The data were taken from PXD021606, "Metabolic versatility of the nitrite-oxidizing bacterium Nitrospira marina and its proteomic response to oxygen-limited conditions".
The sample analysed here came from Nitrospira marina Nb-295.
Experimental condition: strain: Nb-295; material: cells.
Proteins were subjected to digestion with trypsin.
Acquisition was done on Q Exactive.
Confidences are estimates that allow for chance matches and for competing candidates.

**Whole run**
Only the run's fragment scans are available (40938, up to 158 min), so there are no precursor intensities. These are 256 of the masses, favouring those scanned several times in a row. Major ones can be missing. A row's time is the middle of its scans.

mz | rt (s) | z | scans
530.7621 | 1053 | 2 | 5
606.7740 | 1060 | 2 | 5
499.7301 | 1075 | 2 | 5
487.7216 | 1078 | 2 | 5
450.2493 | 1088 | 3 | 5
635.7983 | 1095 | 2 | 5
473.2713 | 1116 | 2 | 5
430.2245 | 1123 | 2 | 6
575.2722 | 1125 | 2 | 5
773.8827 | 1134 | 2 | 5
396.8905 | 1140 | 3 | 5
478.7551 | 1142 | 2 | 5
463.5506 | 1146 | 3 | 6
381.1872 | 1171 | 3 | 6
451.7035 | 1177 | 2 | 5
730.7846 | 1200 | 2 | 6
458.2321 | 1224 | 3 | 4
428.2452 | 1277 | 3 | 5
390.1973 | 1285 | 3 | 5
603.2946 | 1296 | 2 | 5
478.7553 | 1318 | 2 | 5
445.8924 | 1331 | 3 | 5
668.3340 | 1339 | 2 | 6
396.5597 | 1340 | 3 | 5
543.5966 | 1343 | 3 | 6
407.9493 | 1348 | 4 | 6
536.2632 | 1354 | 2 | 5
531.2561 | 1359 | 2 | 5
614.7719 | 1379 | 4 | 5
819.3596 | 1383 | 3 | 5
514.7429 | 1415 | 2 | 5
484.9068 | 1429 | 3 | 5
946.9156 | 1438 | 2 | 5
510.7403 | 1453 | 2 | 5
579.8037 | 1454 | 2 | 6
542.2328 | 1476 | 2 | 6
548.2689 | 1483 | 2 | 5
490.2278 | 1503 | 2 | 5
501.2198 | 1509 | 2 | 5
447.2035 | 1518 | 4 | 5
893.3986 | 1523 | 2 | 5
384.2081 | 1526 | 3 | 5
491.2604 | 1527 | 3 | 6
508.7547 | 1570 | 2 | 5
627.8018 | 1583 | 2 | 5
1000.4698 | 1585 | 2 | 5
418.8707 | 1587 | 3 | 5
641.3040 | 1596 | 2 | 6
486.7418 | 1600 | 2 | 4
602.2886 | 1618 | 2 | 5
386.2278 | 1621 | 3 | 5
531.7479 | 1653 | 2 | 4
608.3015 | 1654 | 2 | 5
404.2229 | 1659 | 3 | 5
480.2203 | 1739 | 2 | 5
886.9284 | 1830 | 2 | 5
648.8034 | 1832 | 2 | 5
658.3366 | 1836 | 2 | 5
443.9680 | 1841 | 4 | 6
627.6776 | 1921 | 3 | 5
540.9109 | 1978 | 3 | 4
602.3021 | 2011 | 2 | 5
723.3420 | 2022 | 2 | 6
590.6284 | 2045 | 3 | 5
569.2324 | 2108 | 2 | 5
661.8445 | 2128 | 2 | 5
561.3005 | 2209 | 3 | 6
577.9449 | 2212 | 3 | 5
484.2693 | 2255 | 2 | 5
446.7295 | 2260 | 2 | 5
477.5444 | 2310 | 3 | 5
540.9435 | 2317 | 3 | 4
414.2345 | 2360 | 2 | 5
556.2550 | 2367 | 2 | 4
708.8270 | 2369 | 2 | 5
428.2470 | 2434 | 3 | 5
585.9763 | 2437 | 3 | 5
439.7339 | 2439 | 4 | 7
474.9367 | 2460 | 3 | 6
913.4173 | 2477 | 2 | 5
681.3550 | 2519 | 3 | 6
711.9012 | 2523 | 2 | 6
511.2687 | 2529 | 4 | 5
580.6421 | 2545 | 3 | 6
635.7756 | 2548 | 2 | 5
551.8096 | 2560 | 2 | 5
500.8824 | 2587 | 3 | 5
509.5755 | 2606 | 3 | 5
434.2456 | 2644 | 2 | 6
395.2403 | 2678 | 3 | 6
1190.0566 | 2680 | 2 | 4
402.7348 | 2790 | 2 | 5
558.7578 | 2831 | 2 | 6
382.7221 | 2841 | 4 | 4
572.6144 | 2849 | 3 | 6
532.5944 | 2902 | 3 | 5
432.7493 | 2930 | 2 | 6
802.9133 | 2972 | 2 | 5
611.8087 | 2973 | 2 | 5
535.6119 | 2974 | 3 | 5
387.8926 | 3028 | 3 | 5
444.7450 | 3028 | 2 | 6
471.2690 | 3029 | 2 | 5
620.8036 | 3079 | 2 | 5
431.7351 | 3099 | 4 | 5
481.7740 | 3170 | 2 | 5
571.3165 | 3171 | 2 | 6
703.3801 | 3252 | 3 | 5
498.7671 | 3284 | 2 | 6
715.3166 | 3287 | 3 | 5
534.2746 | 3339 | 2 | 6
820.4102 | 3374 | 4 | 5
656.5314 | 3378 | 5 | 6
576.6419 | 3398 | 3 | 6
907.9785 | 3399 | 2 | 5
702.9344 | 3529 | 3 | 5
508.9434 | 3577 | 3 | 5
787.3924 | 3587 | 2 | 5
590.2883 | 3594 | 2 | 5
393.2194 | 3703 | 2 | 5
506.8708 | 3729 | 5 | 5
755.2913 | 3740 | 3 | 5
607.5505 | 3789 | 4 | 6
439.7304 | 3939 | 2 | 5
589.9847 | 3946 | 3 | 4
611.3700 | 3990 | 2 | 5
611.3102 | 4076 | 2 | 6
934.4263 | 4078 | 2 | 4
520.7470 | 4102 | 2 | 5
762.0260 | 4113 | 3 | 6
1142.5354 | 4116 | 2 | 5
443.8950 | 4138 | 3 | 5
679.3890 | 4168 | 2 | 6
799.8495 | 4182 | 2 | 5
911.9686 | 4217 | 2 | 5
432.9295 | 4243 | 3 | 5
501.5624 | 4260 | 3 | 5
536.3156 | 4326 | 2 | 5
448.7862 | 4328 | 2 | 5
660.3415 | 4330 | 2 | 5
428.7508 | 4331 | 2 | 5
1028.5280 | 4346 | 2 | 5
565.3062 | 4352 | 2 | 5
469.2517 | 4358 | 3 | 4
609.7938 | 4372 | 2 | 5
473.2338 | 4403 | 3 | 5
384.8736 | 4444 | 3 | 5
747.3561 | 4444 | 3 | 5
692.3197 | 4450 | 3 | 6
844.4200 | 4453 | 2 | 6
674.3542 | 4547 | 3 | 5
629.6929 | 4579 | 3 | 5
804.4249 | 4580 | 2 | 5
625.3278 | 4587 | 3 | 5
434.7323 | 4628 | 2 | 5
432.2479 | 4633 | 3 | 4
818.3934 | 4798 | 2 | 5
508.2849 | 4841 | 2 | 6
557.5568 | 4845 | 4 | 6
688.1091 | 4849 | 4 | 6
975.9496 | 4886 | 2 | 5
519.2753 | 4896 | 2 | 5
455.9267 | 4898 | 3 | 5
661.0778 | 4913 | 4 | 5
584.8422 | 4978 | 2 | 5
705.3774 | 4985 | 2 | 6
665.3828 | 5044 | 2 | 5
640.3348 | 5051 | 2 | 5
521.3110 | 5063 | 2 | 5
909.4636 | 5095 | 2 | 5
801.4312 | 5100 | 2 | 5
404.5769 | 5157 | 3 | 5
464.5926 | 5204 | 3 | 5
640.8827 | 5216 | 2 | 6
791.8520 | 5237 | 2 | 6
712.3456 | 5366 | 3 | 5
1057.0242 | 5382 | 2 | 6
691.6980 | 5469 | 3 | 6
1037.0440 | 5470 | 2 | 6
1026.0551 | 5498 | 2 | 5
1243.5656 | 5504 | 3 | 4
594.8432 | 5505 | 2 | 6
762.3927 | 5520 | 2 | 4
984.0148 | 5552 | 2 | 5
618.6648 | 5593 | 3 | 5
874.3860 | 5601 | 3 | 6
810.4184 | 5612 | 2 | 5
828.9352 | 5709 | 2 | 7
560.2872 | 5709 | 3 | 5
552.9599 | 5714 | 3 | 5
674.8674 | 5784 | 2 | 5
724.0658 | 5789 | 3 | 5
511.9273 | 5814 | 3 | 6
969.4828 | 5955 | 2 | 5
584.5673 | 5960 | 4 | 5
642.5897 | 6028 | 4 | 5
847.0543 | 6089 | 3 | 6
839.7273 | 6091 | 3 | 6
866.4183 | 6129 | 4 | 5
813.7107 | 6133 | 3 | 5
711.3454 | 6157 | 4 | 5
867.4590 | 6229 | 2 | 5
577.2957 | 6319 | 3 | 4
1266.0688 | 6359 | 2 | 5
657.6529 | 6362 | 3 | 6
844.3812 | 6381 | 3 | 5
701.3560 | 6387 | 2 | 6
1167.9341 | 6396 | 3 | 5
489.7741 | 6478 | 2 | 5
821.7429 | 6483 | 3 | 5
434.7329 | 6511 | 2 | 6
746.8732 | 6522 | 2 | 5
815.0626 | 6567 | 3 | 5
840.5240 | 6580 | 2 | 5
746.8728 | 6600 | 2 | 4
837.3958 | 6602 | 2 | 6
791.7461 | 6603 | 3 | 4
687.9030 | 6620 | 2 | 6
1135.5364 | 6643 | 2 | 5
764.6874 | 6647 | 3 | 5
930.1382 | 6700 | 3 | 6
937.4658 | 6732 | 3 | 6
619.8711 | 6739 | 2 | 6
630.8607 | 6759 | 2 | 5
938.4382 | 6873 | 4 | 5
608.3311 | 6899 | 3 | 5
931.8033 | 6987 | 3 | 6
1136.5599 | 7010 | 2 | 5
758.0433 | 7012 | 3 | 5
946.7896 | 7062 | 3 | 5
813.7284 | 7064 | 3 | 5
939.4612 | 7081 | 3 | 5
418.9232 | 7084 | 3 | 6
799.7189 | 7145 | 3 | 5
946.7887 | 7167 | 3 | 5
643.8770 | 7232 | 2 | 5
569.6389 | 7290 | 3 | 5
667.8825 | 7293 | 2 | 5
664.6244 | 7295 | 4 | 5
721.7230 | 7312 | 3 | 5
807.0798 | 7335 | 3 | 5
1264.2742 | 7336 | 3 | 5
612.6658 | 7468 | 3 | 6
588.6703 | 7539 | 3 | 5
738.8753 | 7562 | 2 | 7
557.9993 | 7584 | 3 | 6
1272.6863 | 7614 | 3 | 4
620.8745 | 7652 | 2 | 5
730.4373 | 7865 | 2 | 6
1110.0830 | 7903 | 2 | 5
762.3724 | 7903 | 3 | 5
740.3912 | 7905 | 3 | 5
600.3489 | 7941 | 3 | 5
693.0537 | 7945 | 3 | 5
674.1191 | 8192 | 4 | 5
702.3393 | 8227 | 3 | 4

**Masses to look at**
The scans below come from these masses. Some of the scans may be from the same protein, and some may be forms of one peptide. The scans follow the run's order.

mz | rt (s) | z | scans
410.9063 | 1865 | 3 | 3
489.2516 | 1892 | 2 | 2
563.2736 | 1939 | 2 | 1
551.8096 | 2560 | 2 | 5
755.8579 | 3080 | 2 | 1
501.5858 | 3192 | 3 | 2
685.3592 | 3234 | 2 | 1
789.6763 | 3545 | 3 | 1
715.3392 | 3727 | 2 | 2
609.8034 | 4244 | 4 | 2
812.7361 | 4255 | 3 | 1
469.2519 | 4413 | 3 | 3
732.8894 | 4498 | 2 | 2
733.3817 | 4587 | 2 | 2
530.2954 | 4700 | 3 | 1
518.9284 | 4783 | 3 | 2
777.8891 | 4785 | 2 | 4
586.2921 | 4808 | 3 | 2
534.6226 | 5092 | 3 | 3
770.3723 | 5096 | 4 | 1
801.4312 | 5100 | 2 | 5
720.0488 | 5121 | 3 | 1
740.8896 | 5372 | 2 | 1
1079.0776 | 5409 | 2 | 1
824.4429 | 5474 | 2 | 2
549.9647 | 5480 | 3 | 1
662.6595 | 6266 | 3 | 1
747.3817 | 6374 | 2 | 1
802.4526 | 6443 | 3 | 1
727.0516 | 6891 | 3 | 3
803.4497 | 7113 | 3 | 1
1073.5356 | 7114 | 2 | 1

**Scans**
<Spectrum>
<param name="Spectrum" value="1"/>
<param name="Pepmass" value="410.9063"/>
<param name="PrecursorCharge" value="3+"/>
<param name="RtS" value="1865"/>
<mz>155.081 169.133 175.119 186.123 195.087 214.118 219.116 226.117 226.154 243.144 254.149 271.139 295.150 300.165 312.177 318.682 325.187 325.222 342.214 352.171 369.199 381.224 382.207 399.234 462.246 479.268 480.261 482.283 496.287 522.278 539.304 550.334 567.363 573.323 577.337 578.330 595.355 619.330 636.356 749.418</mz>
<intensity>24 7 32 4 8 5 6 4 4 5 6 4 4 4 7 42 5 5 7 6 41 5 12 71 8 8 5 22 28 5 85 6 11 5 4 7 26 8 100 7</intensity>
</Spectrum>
Matched peaks: 175.119 (y1) | 312.177 (y2) | 369.199 (y3) | 482.283 (y4) | 539.304 (y5) | 636.356 (y6) | 318.682 (y6^2) | 243.144 (b2) | 342.214 (b3) | 399.234 (b4) | 496.287 (b5) | 595.355 (b6) | 295.150 (y2-17) | 352.171 (y3-17) | 522.278 (y5-17) | 619.330 (y6-17) | 226.117 (b2-17) | 325.187 (b3-17) | 381.224 (b4-18) | 382.207 (b4-17) | 578.330 (b6-17) | 567.363 (a6) | 155.081 (GP internal) | 186.123 (NV-28 internal) | 195.087 (GH internal) | 214.118 (NV internal) | 254.149 (VGP internal) | 271.139 (NVG internal) | 462.246 (PGIGH internal)
Candidates, best first:
* KNVGPVPGIGHR, firm, 99%
Source protein: ATP citrate lyase, alpha subunit (aclA, A0A0K2G940, Nitrospira moscoviensis)

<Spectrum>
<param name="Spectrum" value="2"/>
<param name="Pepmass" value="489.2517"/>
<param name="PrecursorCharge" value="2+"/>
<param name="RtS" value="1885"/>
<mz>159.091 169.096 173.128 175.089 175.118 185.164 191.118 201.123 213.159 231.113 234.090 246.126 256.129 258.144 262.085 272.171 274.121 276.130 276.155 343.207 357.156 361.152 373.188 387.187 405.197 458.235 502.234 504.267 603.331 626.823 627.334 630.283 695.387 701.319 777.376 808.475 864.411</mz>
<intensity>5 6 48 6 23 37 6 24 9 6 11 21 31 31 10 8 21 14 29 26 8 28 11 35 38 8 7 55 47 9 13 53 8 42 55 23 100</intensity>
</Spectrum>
Matched peaks: none made
Candidates, best first: unidentified

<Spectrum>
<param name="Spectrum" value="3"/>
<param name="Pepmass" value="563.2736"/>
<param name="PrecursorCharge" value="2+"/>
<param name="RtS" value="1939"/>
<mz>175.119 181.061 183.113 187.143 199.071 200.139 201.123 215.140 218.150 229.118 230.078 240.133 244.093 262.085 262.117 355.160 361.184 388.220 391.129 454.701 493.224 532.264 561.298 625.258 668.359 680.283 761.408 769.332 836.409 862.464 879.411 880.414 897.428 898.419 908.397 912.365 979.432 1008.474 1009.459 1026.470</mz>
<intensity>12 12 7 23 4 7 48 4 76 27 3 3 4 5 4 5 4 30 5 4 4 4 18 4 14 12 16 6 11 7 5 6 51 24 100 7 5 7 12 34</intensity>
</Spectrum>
Matched peaks: 218.150 (y2) | 355.160 (y3) | 668.359 (y6) | 897.428 (y8) | 1026.470 (y9) | 229.118 (b2) | 908.397 (b8) | 979.432 (b9) | 200.139 (y2-18) | 879.411 (y8-18) | 201.123 (a2) | 187.143 (TI-28 internal) | 215.140 (TI internal) | 230.078 (ND internal) | 244.093 (EN internal)
Candidates, best first:
* VENDTIVDAK plus a sodium ion in place of a proton (+21.982 Da), site not determined, good, 90%
Source protein: a variant or close relative of Iron-sulfur cluster assembly scaffold protein IscU (iscU, A0ABM8QL31, Nitrospira defluvii)

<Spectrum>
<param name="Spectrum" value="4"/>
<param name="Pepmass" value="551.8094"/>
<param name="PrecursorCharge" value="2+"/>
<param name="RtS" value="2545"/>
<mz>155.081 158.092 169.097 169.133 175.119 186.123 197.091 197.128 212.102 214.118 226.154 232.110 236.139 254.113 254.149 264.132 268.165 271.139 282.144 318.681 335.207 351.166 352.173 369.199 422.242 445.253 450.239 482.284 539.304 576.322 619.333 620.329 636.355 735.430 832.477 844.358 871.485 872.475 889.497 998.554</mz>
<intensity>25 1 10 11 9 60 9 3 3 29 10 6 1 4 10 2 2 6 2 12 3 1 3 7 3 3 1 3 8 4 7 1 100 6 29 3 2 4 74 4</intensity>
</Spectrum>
Relative to scan 1, the neutral mass is about 128.09 Da lighter. The peaks in common include that scan's y1, y3, y4, y5, y6 and y6^2. Shifted by that mass: that scan's b3 to 214.118 (b2 here), b4 to 271.139 (b3 here).
Matched peaks: 175.119 (y1) | 369.199 (y3) | 482.284 (y4) | 539.304 (y5) | 636.355 (y6) | 318.681 (y6^2) | 735.430 (y7) | 832.477 (y8) | 889.497 (y9) | 445.253 (y9^2) | 214.118 (b2) | 271.139 (b3) | 158.092 (y1-17) | 352.173 (y3-17) | 619.333 (y6-17) | 872.475 (y9-17) | 197.091 (b2-17) | 254.113 (b3-17) | 351.166 (b4-17) | 186.123 (a2) | 155.081 (GP internal) | 169.133 (PV-28 internal) | 197.128 (PV internal) | 254.149 (VGP internal) | 268.165 (PGI internal)
Candidates, best first:
* NVGPVPGIGHR, firm, 99%
Source protein: ATP citrate lyase, alpha subunit (aclA, A0A0K2G940, Nitrospira moscoviensis)

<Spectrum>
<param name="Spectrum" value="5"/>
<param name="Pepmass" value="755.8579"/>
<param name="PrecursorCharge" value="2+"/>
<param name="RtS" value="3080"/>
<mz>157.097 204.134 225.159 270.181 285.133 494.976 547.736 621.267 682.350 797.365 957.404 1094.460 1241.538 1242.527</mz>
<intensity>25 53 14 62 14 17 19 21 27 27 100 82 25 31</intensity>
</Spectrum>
Matched peaks: 204.134 (y2) | 797.365 (y8) | 957.404 (y9) | 1094.460 (y10) | 547.736 (y10^2) | 1241.538 (y11) | 621.267 (y11^2) | 157.097 (b2) | 270.181 (b3) | 285.133 (FH internal)
Candidates, best first:
* GVLFHC(cam)DATQGVGK with a sodium ion in place of a proton (+21.982 Da) (unlocalised), tentative, 40%
Source protein: Cysteine desulfurase IscS (iscS, A0A0K2GIC1, Nitrospira moscoviensis), if the peptide is right

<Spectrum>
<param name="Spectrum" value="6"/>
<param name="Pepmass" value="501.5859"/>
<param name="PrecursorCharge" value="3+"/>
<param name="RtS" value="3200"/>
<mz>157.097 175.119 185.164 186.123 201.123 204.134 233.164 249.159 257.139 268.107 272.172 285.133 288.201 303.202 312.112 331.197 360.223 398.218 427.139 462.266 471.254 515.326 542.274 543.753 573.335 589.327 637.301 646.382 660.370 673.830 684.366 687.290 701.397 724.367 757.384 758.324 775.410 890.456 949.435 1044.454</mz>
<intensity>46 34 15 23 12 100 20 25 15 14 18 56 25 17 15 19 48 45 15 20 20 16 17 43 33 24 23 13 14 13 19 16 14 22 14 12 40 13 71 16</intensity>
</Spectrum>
Matched peaks: none made
Candidates, best first: not identified

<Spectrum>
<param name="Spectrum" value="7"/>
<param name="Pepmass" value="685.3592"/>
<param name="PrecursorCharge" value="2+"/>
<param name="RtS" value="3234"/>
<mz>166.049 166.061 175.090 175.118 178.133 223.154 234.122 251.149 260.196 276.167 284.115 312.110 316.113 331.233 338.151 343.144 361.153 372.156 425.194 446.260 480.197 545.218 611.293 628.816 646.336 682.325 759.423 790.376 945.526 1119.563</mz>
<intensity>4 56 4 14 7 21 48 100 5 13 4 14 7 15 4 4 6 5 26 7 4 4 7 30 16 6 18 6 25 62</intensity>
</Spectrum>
Matched peaks: 260.196 (y2) | 331.233 (y3) | 446.260 (y4) | 646.336 (y6) | 759.423 (y7) | 945.526 (y9) | 1119.563 (y10) | 628.816 (y11^2) | 251.149 (b2) | 425.194 (b3) | 611.293 (b5) | 223.154 (a2) | 284.115 (HC(pam)-28 internal) | 312.110 (HC(pam) internal) | 316.113 (AED internal) | 343.144 (C(pam)SV-18 internal) | 361.153 (C(pam)SV internal)
Candidates, best first:
* IHC(pam)SVLAEDAIK, good, 90%
Source protein: Iron-sulfur cluster assembly scaffold protein IscU (iscU, A0ABM8QL31, Nitrospira defluvii)

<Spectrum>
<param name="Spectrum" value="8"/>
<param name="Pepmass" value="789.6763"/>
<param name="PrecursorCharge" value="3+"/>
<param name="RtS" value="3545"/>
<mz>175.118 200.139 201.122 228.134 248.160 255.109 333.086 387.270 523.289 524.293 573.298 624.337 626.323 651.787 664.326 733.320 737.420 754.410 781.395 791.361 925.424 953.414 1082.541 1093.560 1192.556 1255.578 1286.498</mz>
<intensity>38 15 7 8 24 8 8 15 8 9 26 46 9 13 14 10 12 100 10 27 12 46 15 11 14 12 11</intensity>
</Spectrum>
Matched peaks: none made
Candidates, best first: unidentified

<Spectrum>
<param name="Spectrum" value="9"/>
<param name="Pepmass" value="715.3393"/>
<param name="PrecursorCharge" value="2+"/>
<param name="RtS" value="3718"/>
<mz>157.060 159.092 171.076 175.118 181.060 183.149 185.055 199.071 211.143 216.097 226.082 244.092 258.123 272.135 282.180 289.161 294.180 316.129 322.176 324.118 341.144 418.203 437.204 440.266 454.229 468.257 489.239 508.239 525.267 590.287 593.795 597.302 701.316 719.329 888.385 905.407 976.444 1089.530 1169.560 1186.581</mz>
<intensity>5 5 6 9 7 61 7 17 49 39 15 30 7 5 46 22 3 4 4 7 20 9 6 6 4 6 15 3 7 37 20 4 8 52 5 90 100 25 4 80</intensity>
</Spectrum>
Matched peaks: none made
Candidates, best first: not identified

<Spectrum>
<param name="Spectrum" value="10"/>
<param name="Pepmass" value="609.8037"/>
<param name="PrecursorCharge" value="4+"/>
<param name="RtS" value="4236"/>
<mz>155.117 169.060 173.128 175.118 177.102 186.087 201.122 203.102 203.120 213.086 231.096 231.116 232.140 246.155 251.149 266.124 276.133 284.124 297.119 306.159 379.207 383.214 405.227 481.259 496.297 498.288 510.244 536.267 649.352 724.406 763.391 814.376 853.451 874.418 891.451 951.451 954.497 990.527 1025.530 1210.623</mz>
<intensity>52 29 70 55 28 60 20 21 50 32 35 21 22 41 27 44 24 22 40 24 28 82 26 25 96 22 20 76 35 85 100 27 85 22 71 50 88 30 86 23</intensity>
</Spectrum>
Matched peaks: 175.118 (y1) | 246.155 (y2) | 383.214 (y3) | 496.297 (y4) | 724.406 (y6) | 853.451 (y7) | 954.497 (y8) | 1025.530 (y9) | 1210.623 (y11) | 231.116 (b2) | 481.259 (b4) | 951.451 (b9) | 203.120 (a2) | 186.087 (QG internal) | 203.102 (TE-28 internal) | 213.086 (TE-18 internal) | 231.096 (TE internal) | 251.149 (IH internal) | 266.124 (HQ internal) | 276.133 (FQ internal) | 379.207 (IHQ internal) | 510.244 (MIHQ internal)
Candidates, best first:
* VMIHQPMGGFQGQATEIDIHAR, firm, 99%
Source protein: ATP-dependent Clp protease proteolytic subunit (clpP, D8P9Y3, Nitrospira defluvii)

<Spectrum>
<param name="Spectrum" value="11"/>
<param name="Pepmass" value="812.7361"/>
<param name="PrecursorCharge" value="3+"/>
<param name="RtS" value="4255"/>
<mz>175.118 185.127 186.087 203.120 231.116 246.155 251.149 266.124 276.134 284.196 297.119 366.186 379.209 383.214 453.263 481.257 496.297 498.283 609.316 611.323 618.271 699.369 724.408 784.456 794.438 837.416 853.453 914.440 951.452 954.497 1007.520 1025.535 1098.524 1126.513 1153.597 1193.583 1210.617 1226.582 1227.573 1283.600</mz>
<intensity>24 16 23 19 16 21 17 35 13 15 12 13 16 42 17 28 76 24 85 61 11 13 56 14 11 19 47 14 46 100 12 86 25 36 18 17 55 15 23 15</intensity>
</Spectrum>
Same neutral mass as scan 10, in a different charge state and at about the same time. Shared peaks include scan 10's y2, y3, y4, y6, y7, y8, y9 and y11.
Matched peaks: 175.118 (y1) | 246.155 (y2) | 383.214 (y3) | 496.297 (y4) | 611.323 (y5) | 724.408 (y6) | 853.453 (y7) | 954.497 (y8) | 1025.535 (y9) | 1153.597 (y10) | 1210.617 (y11) | 914.440 (y17^2) | 231.116 (b2) | 481.257 (b4) | 609.316 (b5) | 837.416 (b7) | 951.452 (b9) | 1098.524 (b10) | 1226.582 (b11) | 1283.600 (b12) | 366.186 (y3-17) | 1007.520 (y9-18) | 1193.583 (y11-17) | 203.120 (a2) | 453.263 (a4) | 186.087 (QG internal) | 251.149 (IH internal) | 266.124 (HQ internal) | 276.134 (FQ internal) | 379.209 (IHQ internal) | 618.271 (PMGGFQ internal)
Candidates, best first:
* VMIHQPMGGFQGQATEIDIHAR, firm, 99%
Source protein: ATP-dependent Clp protease proteolytic subunit (clpP, D8P9Y3, Nitrospira defluvii)

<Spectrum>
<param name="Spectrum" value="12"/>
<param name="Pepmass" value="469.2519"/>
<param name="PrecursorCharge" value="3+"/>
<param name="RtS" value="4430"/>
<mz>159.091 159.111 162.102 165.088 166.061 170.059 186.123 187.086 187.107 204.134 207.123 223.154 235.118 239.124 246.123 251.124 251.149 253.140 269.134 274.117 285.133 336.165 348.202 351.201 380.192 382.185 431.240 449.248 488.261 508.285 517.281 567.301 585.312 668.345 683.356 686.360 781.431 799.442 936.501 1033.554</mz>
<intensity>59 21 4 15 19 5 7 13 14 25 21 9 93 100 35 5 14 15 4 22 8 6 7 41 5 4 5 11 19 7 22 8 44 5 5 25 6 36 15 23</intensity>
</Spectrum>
Matched peaks: 204.134 (y2) | 351.201 (y3) | 488.261 (y4) | 585.312 (y5) | 686.360 (y6) | 799.442 (y7) | 936.501 (y8) | 1033.554 (y9) | 517.281 (y9^2) | 186.123 (y2-18) | 187.107 (y2-17) | 668.345 (y6-18) | 781.431 (y7-18) | 207.123 (PH-28 internal) | 223.154 (HL-28 internal) | 235.118 (PH internal) | 246.123 (AW(ox)-28 internal) | 251.149 (HL internal) | 274.117 (AW(ox) internal) | 285.133 (HF internal) | 336.165 (TPH internal) | 348.202 (PHL internal) | 382.185 (PHF internal) | 449.248 (PHLT internal) | 683.356 (PHLTPH internal) | 159.091 (immonium W)
Candidates, best first:
* VAW(ox)PHLTPHFGK, tentative, 55%
Source protein: Plastocyanin-like domain-containing protein (NITMOv2_3660, A0A0K2GHG0, Nitrospira moscoviensis), if the peptide is right

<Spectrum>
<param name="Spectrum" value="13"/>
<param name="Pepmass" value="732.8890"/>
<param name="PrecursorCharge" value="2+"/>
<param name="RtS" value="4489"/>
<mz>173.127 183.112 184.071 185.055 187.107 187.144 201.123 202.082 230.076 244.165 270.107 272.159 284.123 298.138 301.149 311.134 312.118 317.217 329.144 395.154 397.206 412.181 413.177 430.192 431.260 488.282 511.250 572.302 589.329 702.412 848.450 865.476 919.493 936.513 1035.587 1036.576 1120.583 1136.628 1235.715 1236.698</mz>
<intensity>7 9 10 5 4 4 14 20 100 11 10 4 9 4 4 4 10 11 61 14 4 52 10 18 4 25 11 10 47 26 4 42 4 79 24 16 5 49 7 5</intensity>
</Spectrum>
Matched peaks: 317.217 (y3) | 431.260 (y4) | 488.282 (y5) | 589.329 (y6) | 702.412 (y7) | 865.476 (y8) | 936.513 (y9) | 1035.587 (y10) | 1136.628 (y11) | 230.076 (b2) | 329.144 (b3) | 430.192 (b4) | 572.302 (y6-17) | 848.450 (y8-17) | 919.493 (y9-17) | 311.134 (b3-18) | 312.118 (b3-17) | 412.181 (b4-18) | 511.250 (b5-18) | 202.082 (a2) | 301.149 (a3) | 173.127 (VT-28 internal) | 183.112 (VT-18 internal) | 201.123 (VT internal) | 272.159 (TVA internal)
Candidates, best first:
* NDVTVAYITGNGLK, firm, 99%
Source protein: Threonine synthase (thrC, A0ABN7L5L0, Nitrospira defluvii)

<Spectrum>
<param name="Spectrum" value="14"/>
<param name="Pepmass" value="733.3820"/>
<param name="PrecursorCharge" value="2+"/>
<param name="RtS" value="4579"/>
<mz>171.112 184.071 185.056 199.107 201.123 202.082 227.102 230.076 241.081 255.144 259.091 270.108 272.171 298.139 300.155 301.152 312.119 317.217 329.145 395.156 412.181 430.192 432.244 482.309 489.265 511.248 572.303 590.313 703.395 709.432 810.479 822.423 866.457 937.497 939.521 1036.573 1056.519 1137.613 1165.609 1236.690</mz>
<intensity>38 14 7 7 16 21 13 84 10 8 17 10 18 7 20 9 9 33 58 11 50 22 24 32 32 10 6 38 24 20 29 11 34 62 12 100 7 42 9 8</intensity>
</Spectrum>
Relative to scan 13, this peptide measures about 0.99 Da heavier. Shared peaks include that scan's b2, b3, b4 and y3. Shifted by that mass: scan 13's y4 to 432.244, y5 to 489.265, y6 to 590.313, y7 to 703.395, y8 to 866.457.
Matched peaks: 317.217 (y3) | 432.244 (y4) | 489.265 (y5) | 590.313 (y6) | 703.395 (y7) | 866.457 (y8) | 937.497 (y9) | 1036.573 (y10) | 1137.613 (y11) | 1236.690 (y12) | 230.076 (b2) | 329.145 (b3) | 430.192 (b4) | 572.303 (y6-18) | 312.119 (b3-17) | 412.181 (b4-18) | 511.248 (b5-18) | 202.082 (a2) | 301.152 (a3) | 171.112 (VA internal) | 201.123 (VT internal)
Candidates, best first:
* NDVTVAYITGN(deam)GLK, firm, 99%
Source protein: Threonine synthase (thrC, A0ABN7L5L0, Nitrospira defluvii)

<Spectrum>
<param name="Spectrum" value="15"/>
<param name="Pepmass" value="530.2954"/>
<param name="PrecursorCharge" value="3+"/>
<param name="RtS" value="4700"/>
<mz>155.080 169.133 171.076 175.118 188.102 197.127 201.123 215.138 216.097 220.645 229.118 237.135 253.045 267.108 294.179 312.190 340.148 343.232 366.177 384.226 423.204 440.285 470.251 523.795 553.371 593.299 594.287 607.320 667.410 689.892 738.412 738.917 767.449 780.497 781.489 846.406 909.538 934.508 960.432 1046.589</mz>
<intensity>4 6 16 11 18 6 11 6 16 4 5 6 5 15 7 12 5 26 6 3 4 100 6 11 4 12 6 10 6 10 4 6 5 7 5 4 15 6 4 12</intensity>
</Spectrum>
Matched peaks: 343.232 (y3) | 440.285 (y4) | 220.645 (y4^2) | 553.371 (y5) | 667.410 (y6) | 780.497 (y7) | 909.538 (y8) | 1046.589 (y9) | 523.795 (y9^2) | 216.097 (b2) | 188.102 (a2) | 169.133 (PV-28 internal) | 197.127 (PV internal) | 201.123 (DI-28 internal) | 229.118 (DI internal) | 237.135 (VH internal) | 267.108 (HE internal) | 294.179 (PPV internal) | 366.177 (VHE internal)
Candidates, best first:
* NTDIVHELNLPPVK, firm, 99%
Source protein: Iron-sulfur cluster assembly scaffold protein IscU (iscU, A0ABM8QL31, Nitrospira defluvii)

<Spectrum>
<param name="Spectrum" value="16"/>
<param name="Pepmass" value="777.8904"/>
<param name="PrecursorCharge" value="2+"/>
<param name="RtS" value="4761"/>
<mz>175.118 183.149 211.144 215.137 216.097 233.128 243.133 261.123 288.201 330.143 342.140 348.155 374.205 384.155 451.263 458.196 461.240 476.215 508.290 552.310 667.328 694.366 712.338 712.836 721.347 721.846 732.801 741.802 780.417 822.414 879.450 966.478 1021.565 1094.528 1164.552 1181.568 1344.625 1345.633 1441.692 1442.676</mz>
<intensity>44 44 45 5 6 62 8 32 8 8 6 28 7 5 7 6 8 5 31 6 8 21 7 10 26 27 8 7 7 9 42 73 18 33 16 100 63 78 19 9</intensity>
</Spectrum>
Matched peaks: 175.118 (y1) | 288.201 (y2) | 451.263 (y3) | 508.290 (y4) | 694.366 (y5) | 822.414 (y6) | 879.450 (y7) | 966.478 (y8) | 1094.528 (y9) | 1181.568 (y10) | 1344.625 (y11) | 1441.692 (y12) | 721.347 (y12^2) | 211.144 (b2) | 374.205 (b3) | 461.240 (b4) | 1164.552 (y10-17) | 712.338 (y12-18^2) | 712.836 (y12-17^2) | 183.149 (a2) | 216.097 (SQ internal) | 233.128 (PY-28 internal) | 261.123 (PY internal) | 330.143 (PYS-18 internal) | 348.155 (PYS internal) | 476.215 (PYSQ internal) | 721.846 (y12^2 M+1) | 1345.633 (y11 M+1)
Candidates, best first:
* LPYSQSGQWGYLR, firm, 99%
Source protein: Plastocyanin-like domain-containing protein (NITMOv2_3660, A0A0K2GHG0, Nitrospira moscoviensis)

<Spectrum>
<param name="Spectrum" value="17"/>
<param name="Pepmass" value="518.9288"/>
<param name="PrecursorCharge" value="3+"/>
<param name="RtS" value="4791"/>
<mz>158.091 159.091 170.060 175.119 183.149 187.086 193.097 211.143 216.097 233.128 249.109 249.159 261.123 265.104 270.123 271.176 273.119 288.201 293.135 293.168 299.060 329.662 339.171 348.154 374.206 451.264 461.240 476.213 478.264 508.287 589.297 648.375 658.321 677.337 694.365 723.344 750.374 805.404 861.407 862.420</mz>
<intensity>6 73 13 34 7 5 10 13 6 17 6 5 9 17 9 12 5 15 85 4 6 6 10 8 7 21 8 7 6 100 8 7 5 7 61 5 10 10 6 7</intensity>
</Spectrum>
The same neutral mass as scan 16, at another charge. Shared peaks include scan 16's b2, b3, b4, y1, y2, y3, y4 and y5.
Matched peaks: 175.119 (y1) | 288.201 (y2) | 451.264 (y3) | 508.287 (y4) | 694.365 (y5) | 211.143 (b2) | 374.206 (b3) | 461.240 (b4) | 589.297 (b5) | 861.407 (b8) | 158.091 (y1-17) | 271.176 (y2-17) | 677.337 (y5-17) | 339.171 (y5-17^2) | 805.404 (y6-17) | 862.420 (y7-17) | 658.321 (b6-18) | 183.149 (a2) | 216.097 (SQ internal) | 233.128 (PY-28 internal) | 261.123 (PY internal) | 273.119 (QSG internal) | 348.154 (PYS internal) | 476.213 (PYSQ internal) | 159.091 (immonium W)
Candidates, best first:
* LPYSQSGQWGYLR, firm, 99%
Source protein: Plastocyanin-like domain-containing protein (NITMOv2_3660, A0A0K2GHG0, Nitrospira moscoviensis)

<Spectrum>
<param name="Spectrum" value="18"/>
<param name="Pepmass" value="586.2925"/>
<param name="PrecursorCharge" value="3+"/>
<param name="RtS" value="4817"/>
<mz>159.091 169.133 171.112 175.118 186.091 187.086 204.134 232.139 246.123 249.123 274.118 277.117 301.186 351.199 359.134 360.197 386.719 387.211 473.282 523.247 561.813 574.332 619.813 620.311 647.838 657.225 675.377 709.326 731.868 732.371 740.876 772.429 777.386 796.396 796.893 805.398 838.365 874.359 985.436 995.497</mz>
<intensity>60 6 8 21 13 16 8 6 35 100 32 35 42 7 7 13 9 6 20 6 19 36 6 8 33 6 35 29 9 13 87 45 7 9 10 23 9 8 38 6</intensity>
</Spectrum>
Matched peaks: 175.118 (y1) | 232.139 (y2) | 360.197 (y3) | 473.282 (y4) | 574.332 (y5) | 675.377 (y6) | 772.429 (y7) | 386.719 (y7^2) | 647.838 (y12^2) | 740.876 (y13^2) | 805.398 (y14^2) | 277.117 (b2) | 657.225 (b5) | 985.436 (b8) | 731.868 (y13-18^2) | 796.396 (y14-18^2) | 249.123 (a2) | 159.091 (immonium W) | 732.371 (y13-18^2 M+1) | 796.893 (y14-18^2 M+1)
Candidates, best first:
* FEWGDLSKPTTLQGR + a sodium ion in place of a proton (+21.982 Da) (site open), good, 90%
Source protein: Uncharacterized protein (NSPZN2_11494, A0ABN7KWG7, Nitrospira defluvii)

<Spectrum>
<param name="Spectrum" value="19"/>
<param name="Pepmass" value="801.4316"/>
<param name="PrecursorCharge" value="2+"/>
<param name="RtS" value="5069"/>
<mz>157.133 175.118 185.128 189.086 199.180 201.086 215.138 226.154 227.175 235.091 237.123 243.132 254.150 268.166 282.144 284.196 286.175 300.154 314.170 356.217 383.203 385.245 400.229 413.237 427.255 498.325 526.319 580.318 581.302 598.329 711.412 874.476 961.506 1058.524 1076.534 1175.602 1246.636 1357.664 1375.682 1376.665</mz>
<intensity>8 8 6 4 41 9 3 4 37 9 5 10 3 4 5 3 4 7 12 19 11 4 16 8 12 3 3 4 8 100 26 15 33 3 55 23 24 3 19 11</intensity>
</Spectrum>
Matched peaks: 175.118 (y1) | 400.229 (y3) | 598.329 (y5) | 711.412 (y6) | 874.476 (y7) | 1375.682 (y12) | 227.175 (b2) | 413.237 (b4) | 383.203 (y3-17) | 580.318 (y5-18) | 581.302 (y5-17) | 1357.664 (y12-18) | 199.180 (a2) | 385.245 (a4) | 300.154 (LDA internal)
Candidates, best first:
* LLDAVDTYIPTPQR, firm, 99%
Source protein: Elongation factor Tu (tufB, A0A0K2G9S8, Nitrospira moscoviensis)

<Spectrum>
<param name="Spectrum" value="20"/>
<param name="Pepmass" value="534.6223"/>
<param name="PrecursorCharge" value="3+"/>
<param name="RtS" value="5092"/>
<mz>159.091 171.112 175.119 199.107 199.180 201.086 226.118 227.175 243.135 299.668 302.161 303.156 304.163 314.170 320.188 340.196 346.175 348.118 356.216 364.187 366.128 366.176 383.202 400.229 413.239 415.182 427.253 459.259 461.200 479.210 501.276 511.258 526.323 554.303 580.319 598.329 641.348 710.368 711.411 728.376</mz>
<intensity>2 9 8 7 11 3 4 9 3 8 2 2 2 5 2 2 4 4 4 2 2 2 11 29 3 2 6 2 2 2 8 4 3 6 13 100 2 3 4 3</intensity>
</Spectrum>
Same neutral mass as scan 19, in a different charge state and at about the same time. The peaks in common include scan 19's b2, b4, y1, y3, y5 and y6.
Matched peaks: 175.119 (y1) | 400.229 (y3) | 501.276 (y4) | 598.329 (y5) | 299.668 (y5^2) | 711.411 (y6) | 227.175 (b2) | 413.239 (b4) | 728.376 (b7) | 383.202 (y3-17) | 580.319 (y5-18) | 710.368 (b7-18) | 199.180 (a2) | 171.112 (AV internal) | 199.107 (PT internal) | 226.118 (PQ internal) | 479.210 (VDTY internal)
Candidates, best first:
* LLDAVDTYIPTPQR, firm, 99%
Source protein: Elongation factor Tu (tufB, A0A0K2G9S8, Nitrospira moscoviensis)

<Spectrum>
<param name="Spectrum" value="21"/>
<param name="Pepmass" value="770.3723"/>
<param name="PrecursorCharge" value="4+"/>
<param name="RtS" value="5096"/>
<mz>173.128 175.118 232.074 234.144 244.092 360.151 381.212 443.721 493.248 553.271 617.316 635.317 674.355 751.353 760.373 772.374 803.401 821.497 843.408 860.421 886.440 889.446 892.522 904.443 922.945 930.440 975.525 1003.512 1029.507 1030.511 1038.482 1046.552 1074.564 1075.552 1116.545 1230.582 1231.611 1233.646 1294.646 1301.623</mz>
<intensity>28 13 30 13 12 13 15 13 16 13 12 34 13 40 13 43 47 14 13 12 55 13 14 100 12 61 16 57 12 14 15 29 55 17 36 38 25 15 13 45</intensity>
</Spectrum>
Matched peaks: none made
Candidates, best first: no confident match

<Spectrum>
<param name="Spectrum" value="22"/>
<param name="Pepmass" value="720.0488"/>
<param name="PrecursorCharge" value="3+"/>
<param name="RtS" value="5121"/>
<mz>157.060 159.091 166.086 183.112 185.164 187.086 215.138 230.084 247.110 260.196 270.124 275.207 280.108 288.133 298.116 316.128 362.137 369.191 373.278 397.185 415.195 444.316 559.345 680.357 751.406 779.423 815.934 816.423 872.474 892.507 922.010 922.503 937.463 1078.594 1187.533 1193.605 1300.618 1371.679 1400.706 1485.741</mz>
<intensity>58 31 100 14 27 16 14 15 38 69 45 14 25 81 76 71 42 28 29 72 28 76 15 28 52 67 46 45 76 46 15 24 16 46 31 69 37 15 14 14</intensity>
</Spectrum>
Matched peaks: 260.196 (y2) | 373.278 (y3) | 444.316 (y4) | 559.345 (y5) | 751.406 (y13^2) | 815.934 (y14^2) | 872.474 (y15^2) | 922.010 (y16^2) | 316.128 (b2) | 415.195 (b3) | 298.116 (b2-18) | 397.185 (b3-18) | 288.133 (a2) | 159.091 (immonium W)
Candidates, best first:
* EWVLENQANRPVYN(deam)ALLK, good, 85%
Source protein: Ketol-acid reductoisomerase (NADP(+)) (ilvC, D8PC02, Nitrospira defluvii)

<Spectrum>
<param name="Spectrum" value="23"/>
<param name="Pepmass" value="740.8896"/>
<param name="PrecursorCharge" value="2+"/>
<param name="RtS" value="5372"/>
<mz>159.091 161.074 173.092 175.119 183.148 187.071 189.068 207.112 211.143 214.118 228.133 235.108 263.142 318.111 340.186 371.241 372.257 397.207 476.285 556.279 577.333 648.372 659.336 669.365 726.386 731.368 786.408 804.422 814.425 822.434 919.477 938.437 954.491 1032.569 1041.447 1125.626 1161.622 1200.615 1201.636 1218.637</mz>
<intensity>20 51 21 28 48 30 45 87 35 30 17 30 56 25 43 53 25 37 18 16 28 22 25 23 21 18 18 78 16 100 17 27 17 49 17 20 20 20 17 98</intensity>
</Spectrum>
Matched peaks: 263.142 (y2) | 659.336 (y6) | 476.285 (b4) | 577.333 (b5) | 648.372 (b6) | 822.434 (b8) | 919.477 (b9) | 1032.569 (b10) | 1161.622 (b11) | 1218.637 (b12) | 804.422 (b8-18) | 1200.615 (b12-18) | 318.111 (EGM internal) | 340.186 (PIE internal) | 397.207 (PIEG internal)
Candidates, best first:
* KLYATASSPIEGML, firm, 99%
Source protein: Thiazole synthase (thiG, A0A0K2GH65, Nitrospira moscoviensis)

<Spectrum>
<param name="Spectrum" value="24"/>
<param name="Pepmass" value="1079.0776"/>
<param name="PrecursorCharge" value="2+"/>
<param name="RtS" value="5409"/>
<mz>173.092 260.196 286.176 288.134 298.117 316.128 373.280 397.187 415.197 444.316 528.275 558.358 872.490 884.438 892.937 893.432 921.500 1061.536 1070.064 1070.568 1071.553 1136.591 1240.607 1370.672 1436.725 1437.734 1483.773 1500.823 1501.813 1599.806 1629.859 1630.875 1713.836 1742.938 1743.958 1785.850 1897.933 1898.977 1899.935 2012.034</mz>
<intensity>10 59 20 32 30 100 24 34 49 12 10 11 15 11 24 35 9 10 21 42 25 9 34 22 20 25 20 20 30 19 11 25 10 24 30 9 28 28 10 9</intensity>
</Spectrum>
Relative to scan 22, this peptide measures about 0.98 Da lighter. Recurring here: scan 22's b2, b3, y2, y3 and y4. Moved by the same mass, divided by the ion's charge: that scan's y5 to 558.358, y16^2 to 921.500.
Matched peaks: 260.196 (y2) | 373.280 (y3) | 444.316 (y4) | 558.358 (y5) | 1500.823 (y13) | 1629.859 (y14) | 1742.938 (y15) | 921.500 (y16^2) | 316.128 (b2) | 415.197 (b3) | 528.275 (b4) | 1240.607 (b10) | 1436.725 (b12) | 1599.806 (b13) | 1713.836 (b14) | 892.937 (b15^2) | 1897.933 (b16) | 1483.773 (y13-17) | 298.117 (b2-18) | 397.187 (b3-18) | 884.438 (b15-17^2) | 288.134 (a2) | 1070.064 (prec-18^2) | 1070.568 (prec-17^2) | 893.432 (b15^2 M+1) | 1437.734 (b12 M+1)
Candidates, best first:
* EWVLENQANRPVYNALLK, firm, 99%
Source protein: Ketol-acid reductoisomerase (NADP(+)) (ilvC, D8PC02, Nitrospira defluvii)

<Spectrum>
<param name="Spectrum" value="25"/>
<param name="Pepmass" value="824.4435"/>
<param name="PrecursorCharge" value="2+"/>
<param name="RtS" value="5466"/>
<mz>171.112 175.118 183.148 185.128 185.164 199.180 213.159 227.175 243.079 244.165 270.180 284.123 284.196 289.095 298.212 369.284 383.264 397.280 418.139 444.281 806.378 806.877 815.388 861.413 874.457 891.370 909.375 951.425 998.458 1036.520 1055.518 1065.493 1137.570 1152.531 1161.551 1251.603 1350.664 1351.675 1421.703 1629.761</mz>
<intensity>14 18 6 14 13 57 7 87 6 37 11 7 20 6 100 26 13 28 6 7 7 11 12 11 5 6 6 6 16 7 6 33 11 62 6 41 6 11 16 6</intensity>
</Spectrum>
Matched peaks: 244.165 (y2) | 444.281 (y4) | 861.413 (y7) | 1065.493 (y9) | 1152.531 (y10) | 1251.603 (y11) | 1350.664 (y12) | 1421.703 (y13) | 227.175 (b2) | 298.212 (b3) | 397.280 (b4) | 199.180 (a2) | 369.284 (a4) | 171.112 (AV internal) | 185.128 (IA internal) | 270.180 (AVV internal) | 284.196 (IAV internal) | 289.095 (C(cam)Q internal) | 383.264 (IAVV internal) | 418.139 (C(cam)QE internal)
Candidates, best first:
* LIAVVSGFC(cam)QESLPK, firm, 99%
Source protein: a variant or close relative of ATP citrate lyase, alpha subunit (aclA, A0A0K2G940, Nitrospira moscoviensis)

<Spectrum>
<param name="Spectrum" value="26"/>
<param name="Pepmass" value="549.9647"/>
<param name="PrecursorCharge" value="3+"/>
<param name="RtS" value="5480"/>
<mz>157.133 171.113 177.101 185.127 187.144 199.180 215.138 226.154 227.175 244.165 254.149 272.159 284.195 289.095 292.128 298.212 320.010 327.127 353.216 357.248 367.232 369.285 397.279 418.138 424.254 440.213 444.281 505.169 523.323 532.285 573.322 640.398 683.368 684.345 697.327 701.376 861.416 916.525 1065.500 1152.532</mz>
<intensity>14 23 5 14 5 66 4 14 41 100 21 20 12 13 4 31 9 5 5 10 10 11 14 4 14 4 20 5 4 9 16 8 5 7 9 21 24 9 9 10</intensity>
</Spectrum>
The same neutral mass as scan 25, in a different charge state and at about the same time. The peaks in common include scan 25's b2, b3, b4, y2, y4, y7, y9 and y10.
Matched peaks: 244.165 (y2) | 357.248 (y3) | 444.281 (y4) | 573.322 (y5) | 701.376 (y6) | 861.416 (y7) | 1065.500 (y9) | 1152.532 (y10) | 227.175 (b2) | 298.212 (b3) | 397.279 (b4) | 640.398 (b7) | 226.154 (y2-18) | 683.368 (y6-18) | 199.180 (a2) | 369.285 (a4) | 157.133 (IA-28 internal) | 171.113 (AV internal) | 185.127 (IA internal) | 284.195 (IAV internal) | 289.095 (C(cam)Q internal) | 292.128 (SGF internal) | 418.138 (C(cam)QE internal) | 505.169 (C(cam)QES internal)
Candidates, best first:
* LIAVVSGFC(cam)QESLPK, firm, 99%
Source protein: a variant or close relative of ATP citrate lyase, alpha subunit (aclA, A0A0K2G940, Nitrospira moscoviensis)

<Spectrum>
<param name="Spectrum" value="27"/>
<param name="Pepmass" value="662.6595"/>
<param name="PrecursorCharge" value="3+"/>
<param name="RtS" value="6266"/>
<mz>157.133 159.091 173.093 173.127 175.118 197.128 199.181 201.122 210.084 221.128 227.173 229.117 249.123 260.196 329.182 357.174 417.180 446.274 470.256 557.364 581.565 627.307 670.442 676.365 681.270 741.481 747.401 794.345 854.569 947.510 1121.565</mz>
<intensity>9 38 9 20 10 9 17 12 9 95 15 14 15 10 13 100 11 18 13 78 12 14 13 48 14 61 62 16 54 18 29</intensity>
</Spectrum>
Matched peaks: 260.196 (y2) | 446.274 (y3) | 676.365 (y5) | 747.401 (y6) | 947.510 (y8) | 1121.565 (y10) | 249.123 (b2) | 681.270 (b7) | 794.345 (b8) | 221.128 (a2) | 173.093 (AT internal) | 173.127 (SL-28 internal) | 201.122 (SL internal) | 329.182 (GSAI internal) | 159.091 (immonium W)
Candidates, best first:
* TFGC(cam)GSAIASSSLATEWLK, firm, 99%
Source protein: Iron-sulfur cluster assembly scaffold protein IscU (iscU, A0ABM8QL31, Nitrospira defluvii)

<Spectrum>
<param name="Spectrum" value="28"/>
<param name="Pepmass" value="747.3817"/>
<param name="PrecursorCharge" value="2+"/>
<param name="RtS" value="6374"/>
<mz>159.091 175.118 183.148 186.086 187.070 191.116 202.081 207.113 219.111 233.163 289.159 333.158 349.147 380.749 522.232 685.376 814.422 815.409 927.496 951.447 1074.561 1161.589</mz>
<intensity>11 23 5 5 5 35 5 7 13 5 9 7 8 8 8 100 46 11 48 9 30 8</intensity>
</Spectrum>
Matched peaks: 175.118 (y1) | 289.159 (y2) | 685.376 (y5) | 814.422 (y6) | 927.496 (y7) | 1074.561 (y8) | 1161.589 (y9) | 219.111 (b2) | 333.158 (b3) | 191.116 (a2) | 186.086 (AN internal) | 202.081 (NS internal) | 349.147 (NSF internal) | 159.091 (immonium W)
Candidates, best first:
* FANSFLEPIWNR, firm, 99%
Source protein: Glucose-6-phosphate 1-dehydrogenase (zwf, A0ABM8SAB6, Nitrospira defluvii)

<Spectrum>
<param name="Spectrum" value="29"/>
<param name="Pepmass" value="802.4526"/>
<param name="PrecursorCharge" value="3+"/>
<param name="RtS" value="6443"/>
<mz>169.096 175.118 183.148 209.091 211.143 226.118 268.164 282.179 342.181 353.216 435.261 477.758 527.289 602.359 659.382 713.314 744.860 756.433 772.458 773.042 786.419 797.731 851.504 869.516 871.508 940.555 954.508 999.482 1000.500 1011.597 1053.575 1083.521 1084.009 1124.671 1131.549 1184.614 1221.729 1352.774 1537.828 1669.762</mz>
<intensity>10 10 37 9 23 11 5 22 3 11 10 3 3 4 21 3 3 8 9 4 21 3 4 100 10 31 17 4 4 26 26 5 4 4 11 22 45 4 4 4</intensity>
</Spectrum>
Matched peaks: 175.118 (y1) | 602.359 (y6) | 659.382 (y7) | 772.458 (y8) | 869.516 (y9) | 435.261 (y9^2) | 940.555 (y10) | 1011.597 (y11) | 1124.671 (y12) | 1221.729 (y13) | 1352.774 (y14) | 786.419 (b7) | 954.508 (b9) | 477.758 (b9^2) | 1053.575 (b10) | 527.289 (b10^2) | 1184.614 (b11) | 851.504 (y9-18) | 169.096 (PA internal) | 183.148 (PL-28 internal) | 211.143 (PL internal) | 268.164 (PAV internal) | 282.179 (PLA internal) | 342.181 (MPL internal) | 353.216 (PLAA internal)
Candidates, best first:
* KLVDIGC(cam)PAVMPLAAPIGSGLGIR, firm, 99%
Source protein: Thiazole synthase (thiG, A0A0K2GH65, Nitrospira moscoviensis)

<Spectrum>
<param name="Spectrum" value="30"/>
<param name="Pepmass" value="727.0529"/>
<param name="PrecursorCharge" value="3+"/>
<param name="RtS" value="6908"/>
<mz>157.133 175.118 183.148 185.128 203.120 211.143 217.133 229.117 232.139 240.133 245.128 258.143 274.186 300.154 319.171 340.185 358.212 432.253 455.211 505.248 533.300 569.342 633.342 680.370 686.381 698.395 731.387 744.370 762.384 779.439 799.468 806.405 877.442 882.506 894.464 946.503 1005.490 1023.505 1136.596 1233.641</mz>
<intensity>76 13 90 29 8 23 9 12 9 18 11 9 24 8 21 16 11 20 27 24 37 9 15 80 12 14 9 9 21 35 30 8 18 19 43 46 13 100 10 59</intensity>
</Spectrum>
Matched peaks: 175.118 (y1) | 232.139 (y2) | 319.171 (y3) | 432.253 (y4) | 533.300 (y5) | 680.370 (y6) | 779.439 (y7) | 894.464 (y8) | 1023.505 (y9) | 1136.596 (y10) | 1233.641 (y11) | 185.128 (b2) | 300.154 (b3) | 686.381 (b6) | 799.468 (b7) | 946.503 (b8) | 877.442 (y8-17) | 1005.490 (y9-18) | 882.506 (b8-64) | 157.133 (a2) | 183.148 (PI-28 internal) | 211.143 (PI internal) | 217.133 (PF-28 internal) | 229.117 (ID internal) | 245.128 (PF internal) | 258.143 (DK(me) internal) | 340.185 (PIE internal) | 358.212 (PFL internal) | 455.211 (PIED internal) | 505.248 (PFLM(ox) internal)
Candidates, best first:
* AIDK(me)PFLM(ox)PIEDVFTISGR, tentative, 60%
* AID(me)KPFLM(ox)PIEDVFTISGR, speculative, 25%
The doubt is over which residue is modified.
Source protein: a variant or close relative of Elongation factor Tu (tufB, A0A0K2G9S8, Nitrospira moscoviensis)

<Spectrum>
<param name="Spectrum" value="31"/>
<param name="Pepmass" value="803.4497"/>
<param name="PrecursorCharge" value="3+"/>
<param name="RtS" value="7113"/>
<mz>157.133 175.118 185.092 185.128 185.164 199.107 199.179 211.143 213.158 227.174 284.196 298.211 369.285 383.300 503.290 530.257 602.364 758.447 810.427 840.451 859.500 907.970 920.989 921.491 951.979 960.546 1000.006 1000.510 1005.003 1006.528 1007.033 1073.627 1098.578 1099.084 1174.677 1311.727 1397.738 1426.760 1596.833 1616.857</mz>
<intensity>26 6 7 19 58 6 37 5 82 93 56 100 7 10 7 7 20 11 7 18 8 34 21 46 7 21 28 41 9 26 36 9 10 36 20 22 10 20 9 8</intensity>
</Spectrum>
Matched peaks: 175.118 (y1) | 503.290 (y5) | 602.364 (y6) | 758.447 (y8) | 859.500 (y9) | 960.546 (y10) | 1073.627 (y11) | 1174.677 (y12) | 1311.727 (y13) | 1426.760 (y14) | 920.989 (y18^2) | 1006.528 (y20^2) | 1098.578 (y22^2) | 213.158 (b2) | 284.196 (b3) | 185.164 (a2) | 298.211 (LAI internal) | 530.257 (PFGLD internal) | 921.491 (y18^2 M+1) | 1007.033 (y20^2 M+1)
Candidates, best first:
* VLAIGNPFGLDHTLTTGVVSALGR, firm, 99%
Source protein: Peptidase S1C, HtrA family (NIDE0954, D8PBV7, Nitrospira defluvii)

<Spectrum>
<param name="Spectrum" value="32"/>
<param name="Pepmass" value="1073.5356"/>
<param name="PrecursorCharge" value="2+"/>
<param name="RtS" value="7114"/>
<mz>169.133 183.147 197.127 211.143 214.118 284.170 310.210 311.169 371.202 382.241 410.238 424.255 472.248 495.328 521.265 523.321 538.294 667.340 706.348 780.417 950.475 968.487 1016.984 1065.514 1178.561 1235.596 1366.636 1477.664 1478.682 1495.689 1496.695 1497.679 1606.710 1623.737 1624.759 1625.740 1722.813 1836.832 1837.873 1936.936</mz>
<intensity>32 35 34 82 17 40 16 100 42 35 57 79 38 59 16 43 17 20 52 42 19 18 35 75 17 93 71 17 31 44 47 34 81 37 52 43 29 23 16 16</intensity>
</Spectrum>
Matched peaks: none made
Candidates, best first: unidentified

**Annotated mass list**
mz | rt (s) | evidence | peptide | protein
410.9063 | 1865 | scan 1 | KNVGPVPGIGHR | aclA
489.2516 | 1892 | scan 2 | unknown | -
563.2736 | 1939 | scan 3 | VENDTIVDAK, carrying a sodium ion in place of a proton (+21.982 Da) at an undetermined site | a variant or close relative of iscU
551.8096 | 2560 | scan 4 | NVGPVPGIGHR | aclA
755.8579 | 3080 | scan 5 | GVLFHC(cam)DATQGVGK + a sodium ion in place of a proton (+21.982 Da) (site open) (only a guess) | iscS, if the peptide is right
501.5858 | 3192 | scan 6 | unknown | -
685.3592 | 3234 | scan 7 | IHC(pam)SVLAEDAIK | iscU
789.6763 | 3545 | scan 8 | unknown | -
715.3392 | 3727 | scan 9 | unknown | -
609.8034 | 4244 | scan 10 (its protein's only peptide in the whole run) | VMIHQPMGGFQGQATEIDIHAR | clpP (rests on one peptide)
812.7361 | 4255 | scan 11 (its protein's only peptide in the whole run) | VMIHQPMGGFQGQATEIDIHAR | clpP (rests on one peptide)
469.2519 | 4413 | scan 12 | VAW(ox)PHLTPHFGK (uncertain) | Plastocyanin-like domain-containing protein (A0A0K2GHG0), if the peptide is right
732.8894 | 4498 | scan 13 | NDVTVAYITGNGLK | thrC
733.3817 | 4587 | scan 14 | NDVTVAYITGN(deam)GLK | thrC
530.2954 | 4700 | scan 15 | NTDIVHELNLPPVK | iscU
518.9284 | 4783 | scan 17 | LPYSQSGQWGYLR | Plastocyanin-like domain-containing protein (A0A0K2GHG0)
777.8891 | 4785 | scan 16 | LPYSQSGQWGYLR | Plastocyanin-like domain-containing protein (A0A0K2GHG0)
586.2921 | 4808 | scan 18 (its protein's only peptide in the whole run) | FEWGDLSKPTTLQGR with a sodium ion in place of a proton (+21.982 Da) (unlocalised) | Uncharacterized protein (A0ABN7KWG7) (rests on one peptide)
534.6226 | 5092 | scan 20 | LLDAVDTYIPTPQR | tufB
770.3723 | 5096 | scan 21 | unknown | -
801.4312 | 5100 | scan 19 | LLDAVDTYIPTPQR | tufB
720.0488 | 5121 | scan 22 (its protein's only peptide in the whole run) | EWVLENQANRPVYN(deam)ALLK | ilvC (rests on one peptide)
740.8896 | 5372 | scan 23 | KLYATASSPIEGML | thiG
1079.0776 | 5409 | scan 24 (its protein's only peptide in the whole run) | EWVLENQANRPVYNALLK | ilvC (rests on one peptide)
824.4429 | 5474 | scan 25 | LIAVVSGFC(cam)QESLPK | a variant or close relative of aclA
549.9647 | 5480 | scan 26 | LIAVVSGFC(cam)QESLPK | a variant or close relative of aclA
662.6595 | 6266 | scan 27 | TFGC(cam)GSAIASSSLATEWLK | iscU
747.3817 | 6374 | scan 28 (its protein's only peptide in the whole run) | FANSFLEPIWNR | zwf (rests on one peptide)
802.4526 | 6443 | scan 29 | KLVDIGC(cam)PAVMPLAAPIGSGLGIR | thiG
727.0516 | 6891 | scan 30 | AIDK(me)PFLM(ox)PIEDVFTISGR (site uncertain) | a variant or close relative of tufB
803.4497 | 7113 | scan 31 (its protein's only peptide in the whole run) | VLAIGNPFGLDHTLTTGVVSALGR | Peptidase S1C, HtrA family (D8PBV7) (rests on one peptide)
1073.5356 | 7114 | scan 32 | unknown | -

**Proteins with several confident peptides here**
- Scans 1, 4, 25 and 26: 3 peptides of ATP citrate lyase, alpha subunit (aclA, A0A0K2G940, Nitrospira moscoviensis) or of its close relatives.
- Scans 3, 7, 15 and 27: 4 peptides of Iron-sulfur cluster assembly scaffold protein IscU (iscU, A0ABM8QL31, Nitrospira defluvii) or of its close relatives.
- Scans 19, 20 and 30: 2 peptides of Elongation factor Tu (tufB, A0A0K2G9S8, Nitrospira moscoviensis) or of its close relatives.
- Scans 23 and 29: 2 peptides of Thiazole synthase (thiG, A0A0K2GH65, Nitrospira moscoviensis). These scans cover residues 144-167 and 244-257 of its 257 residues.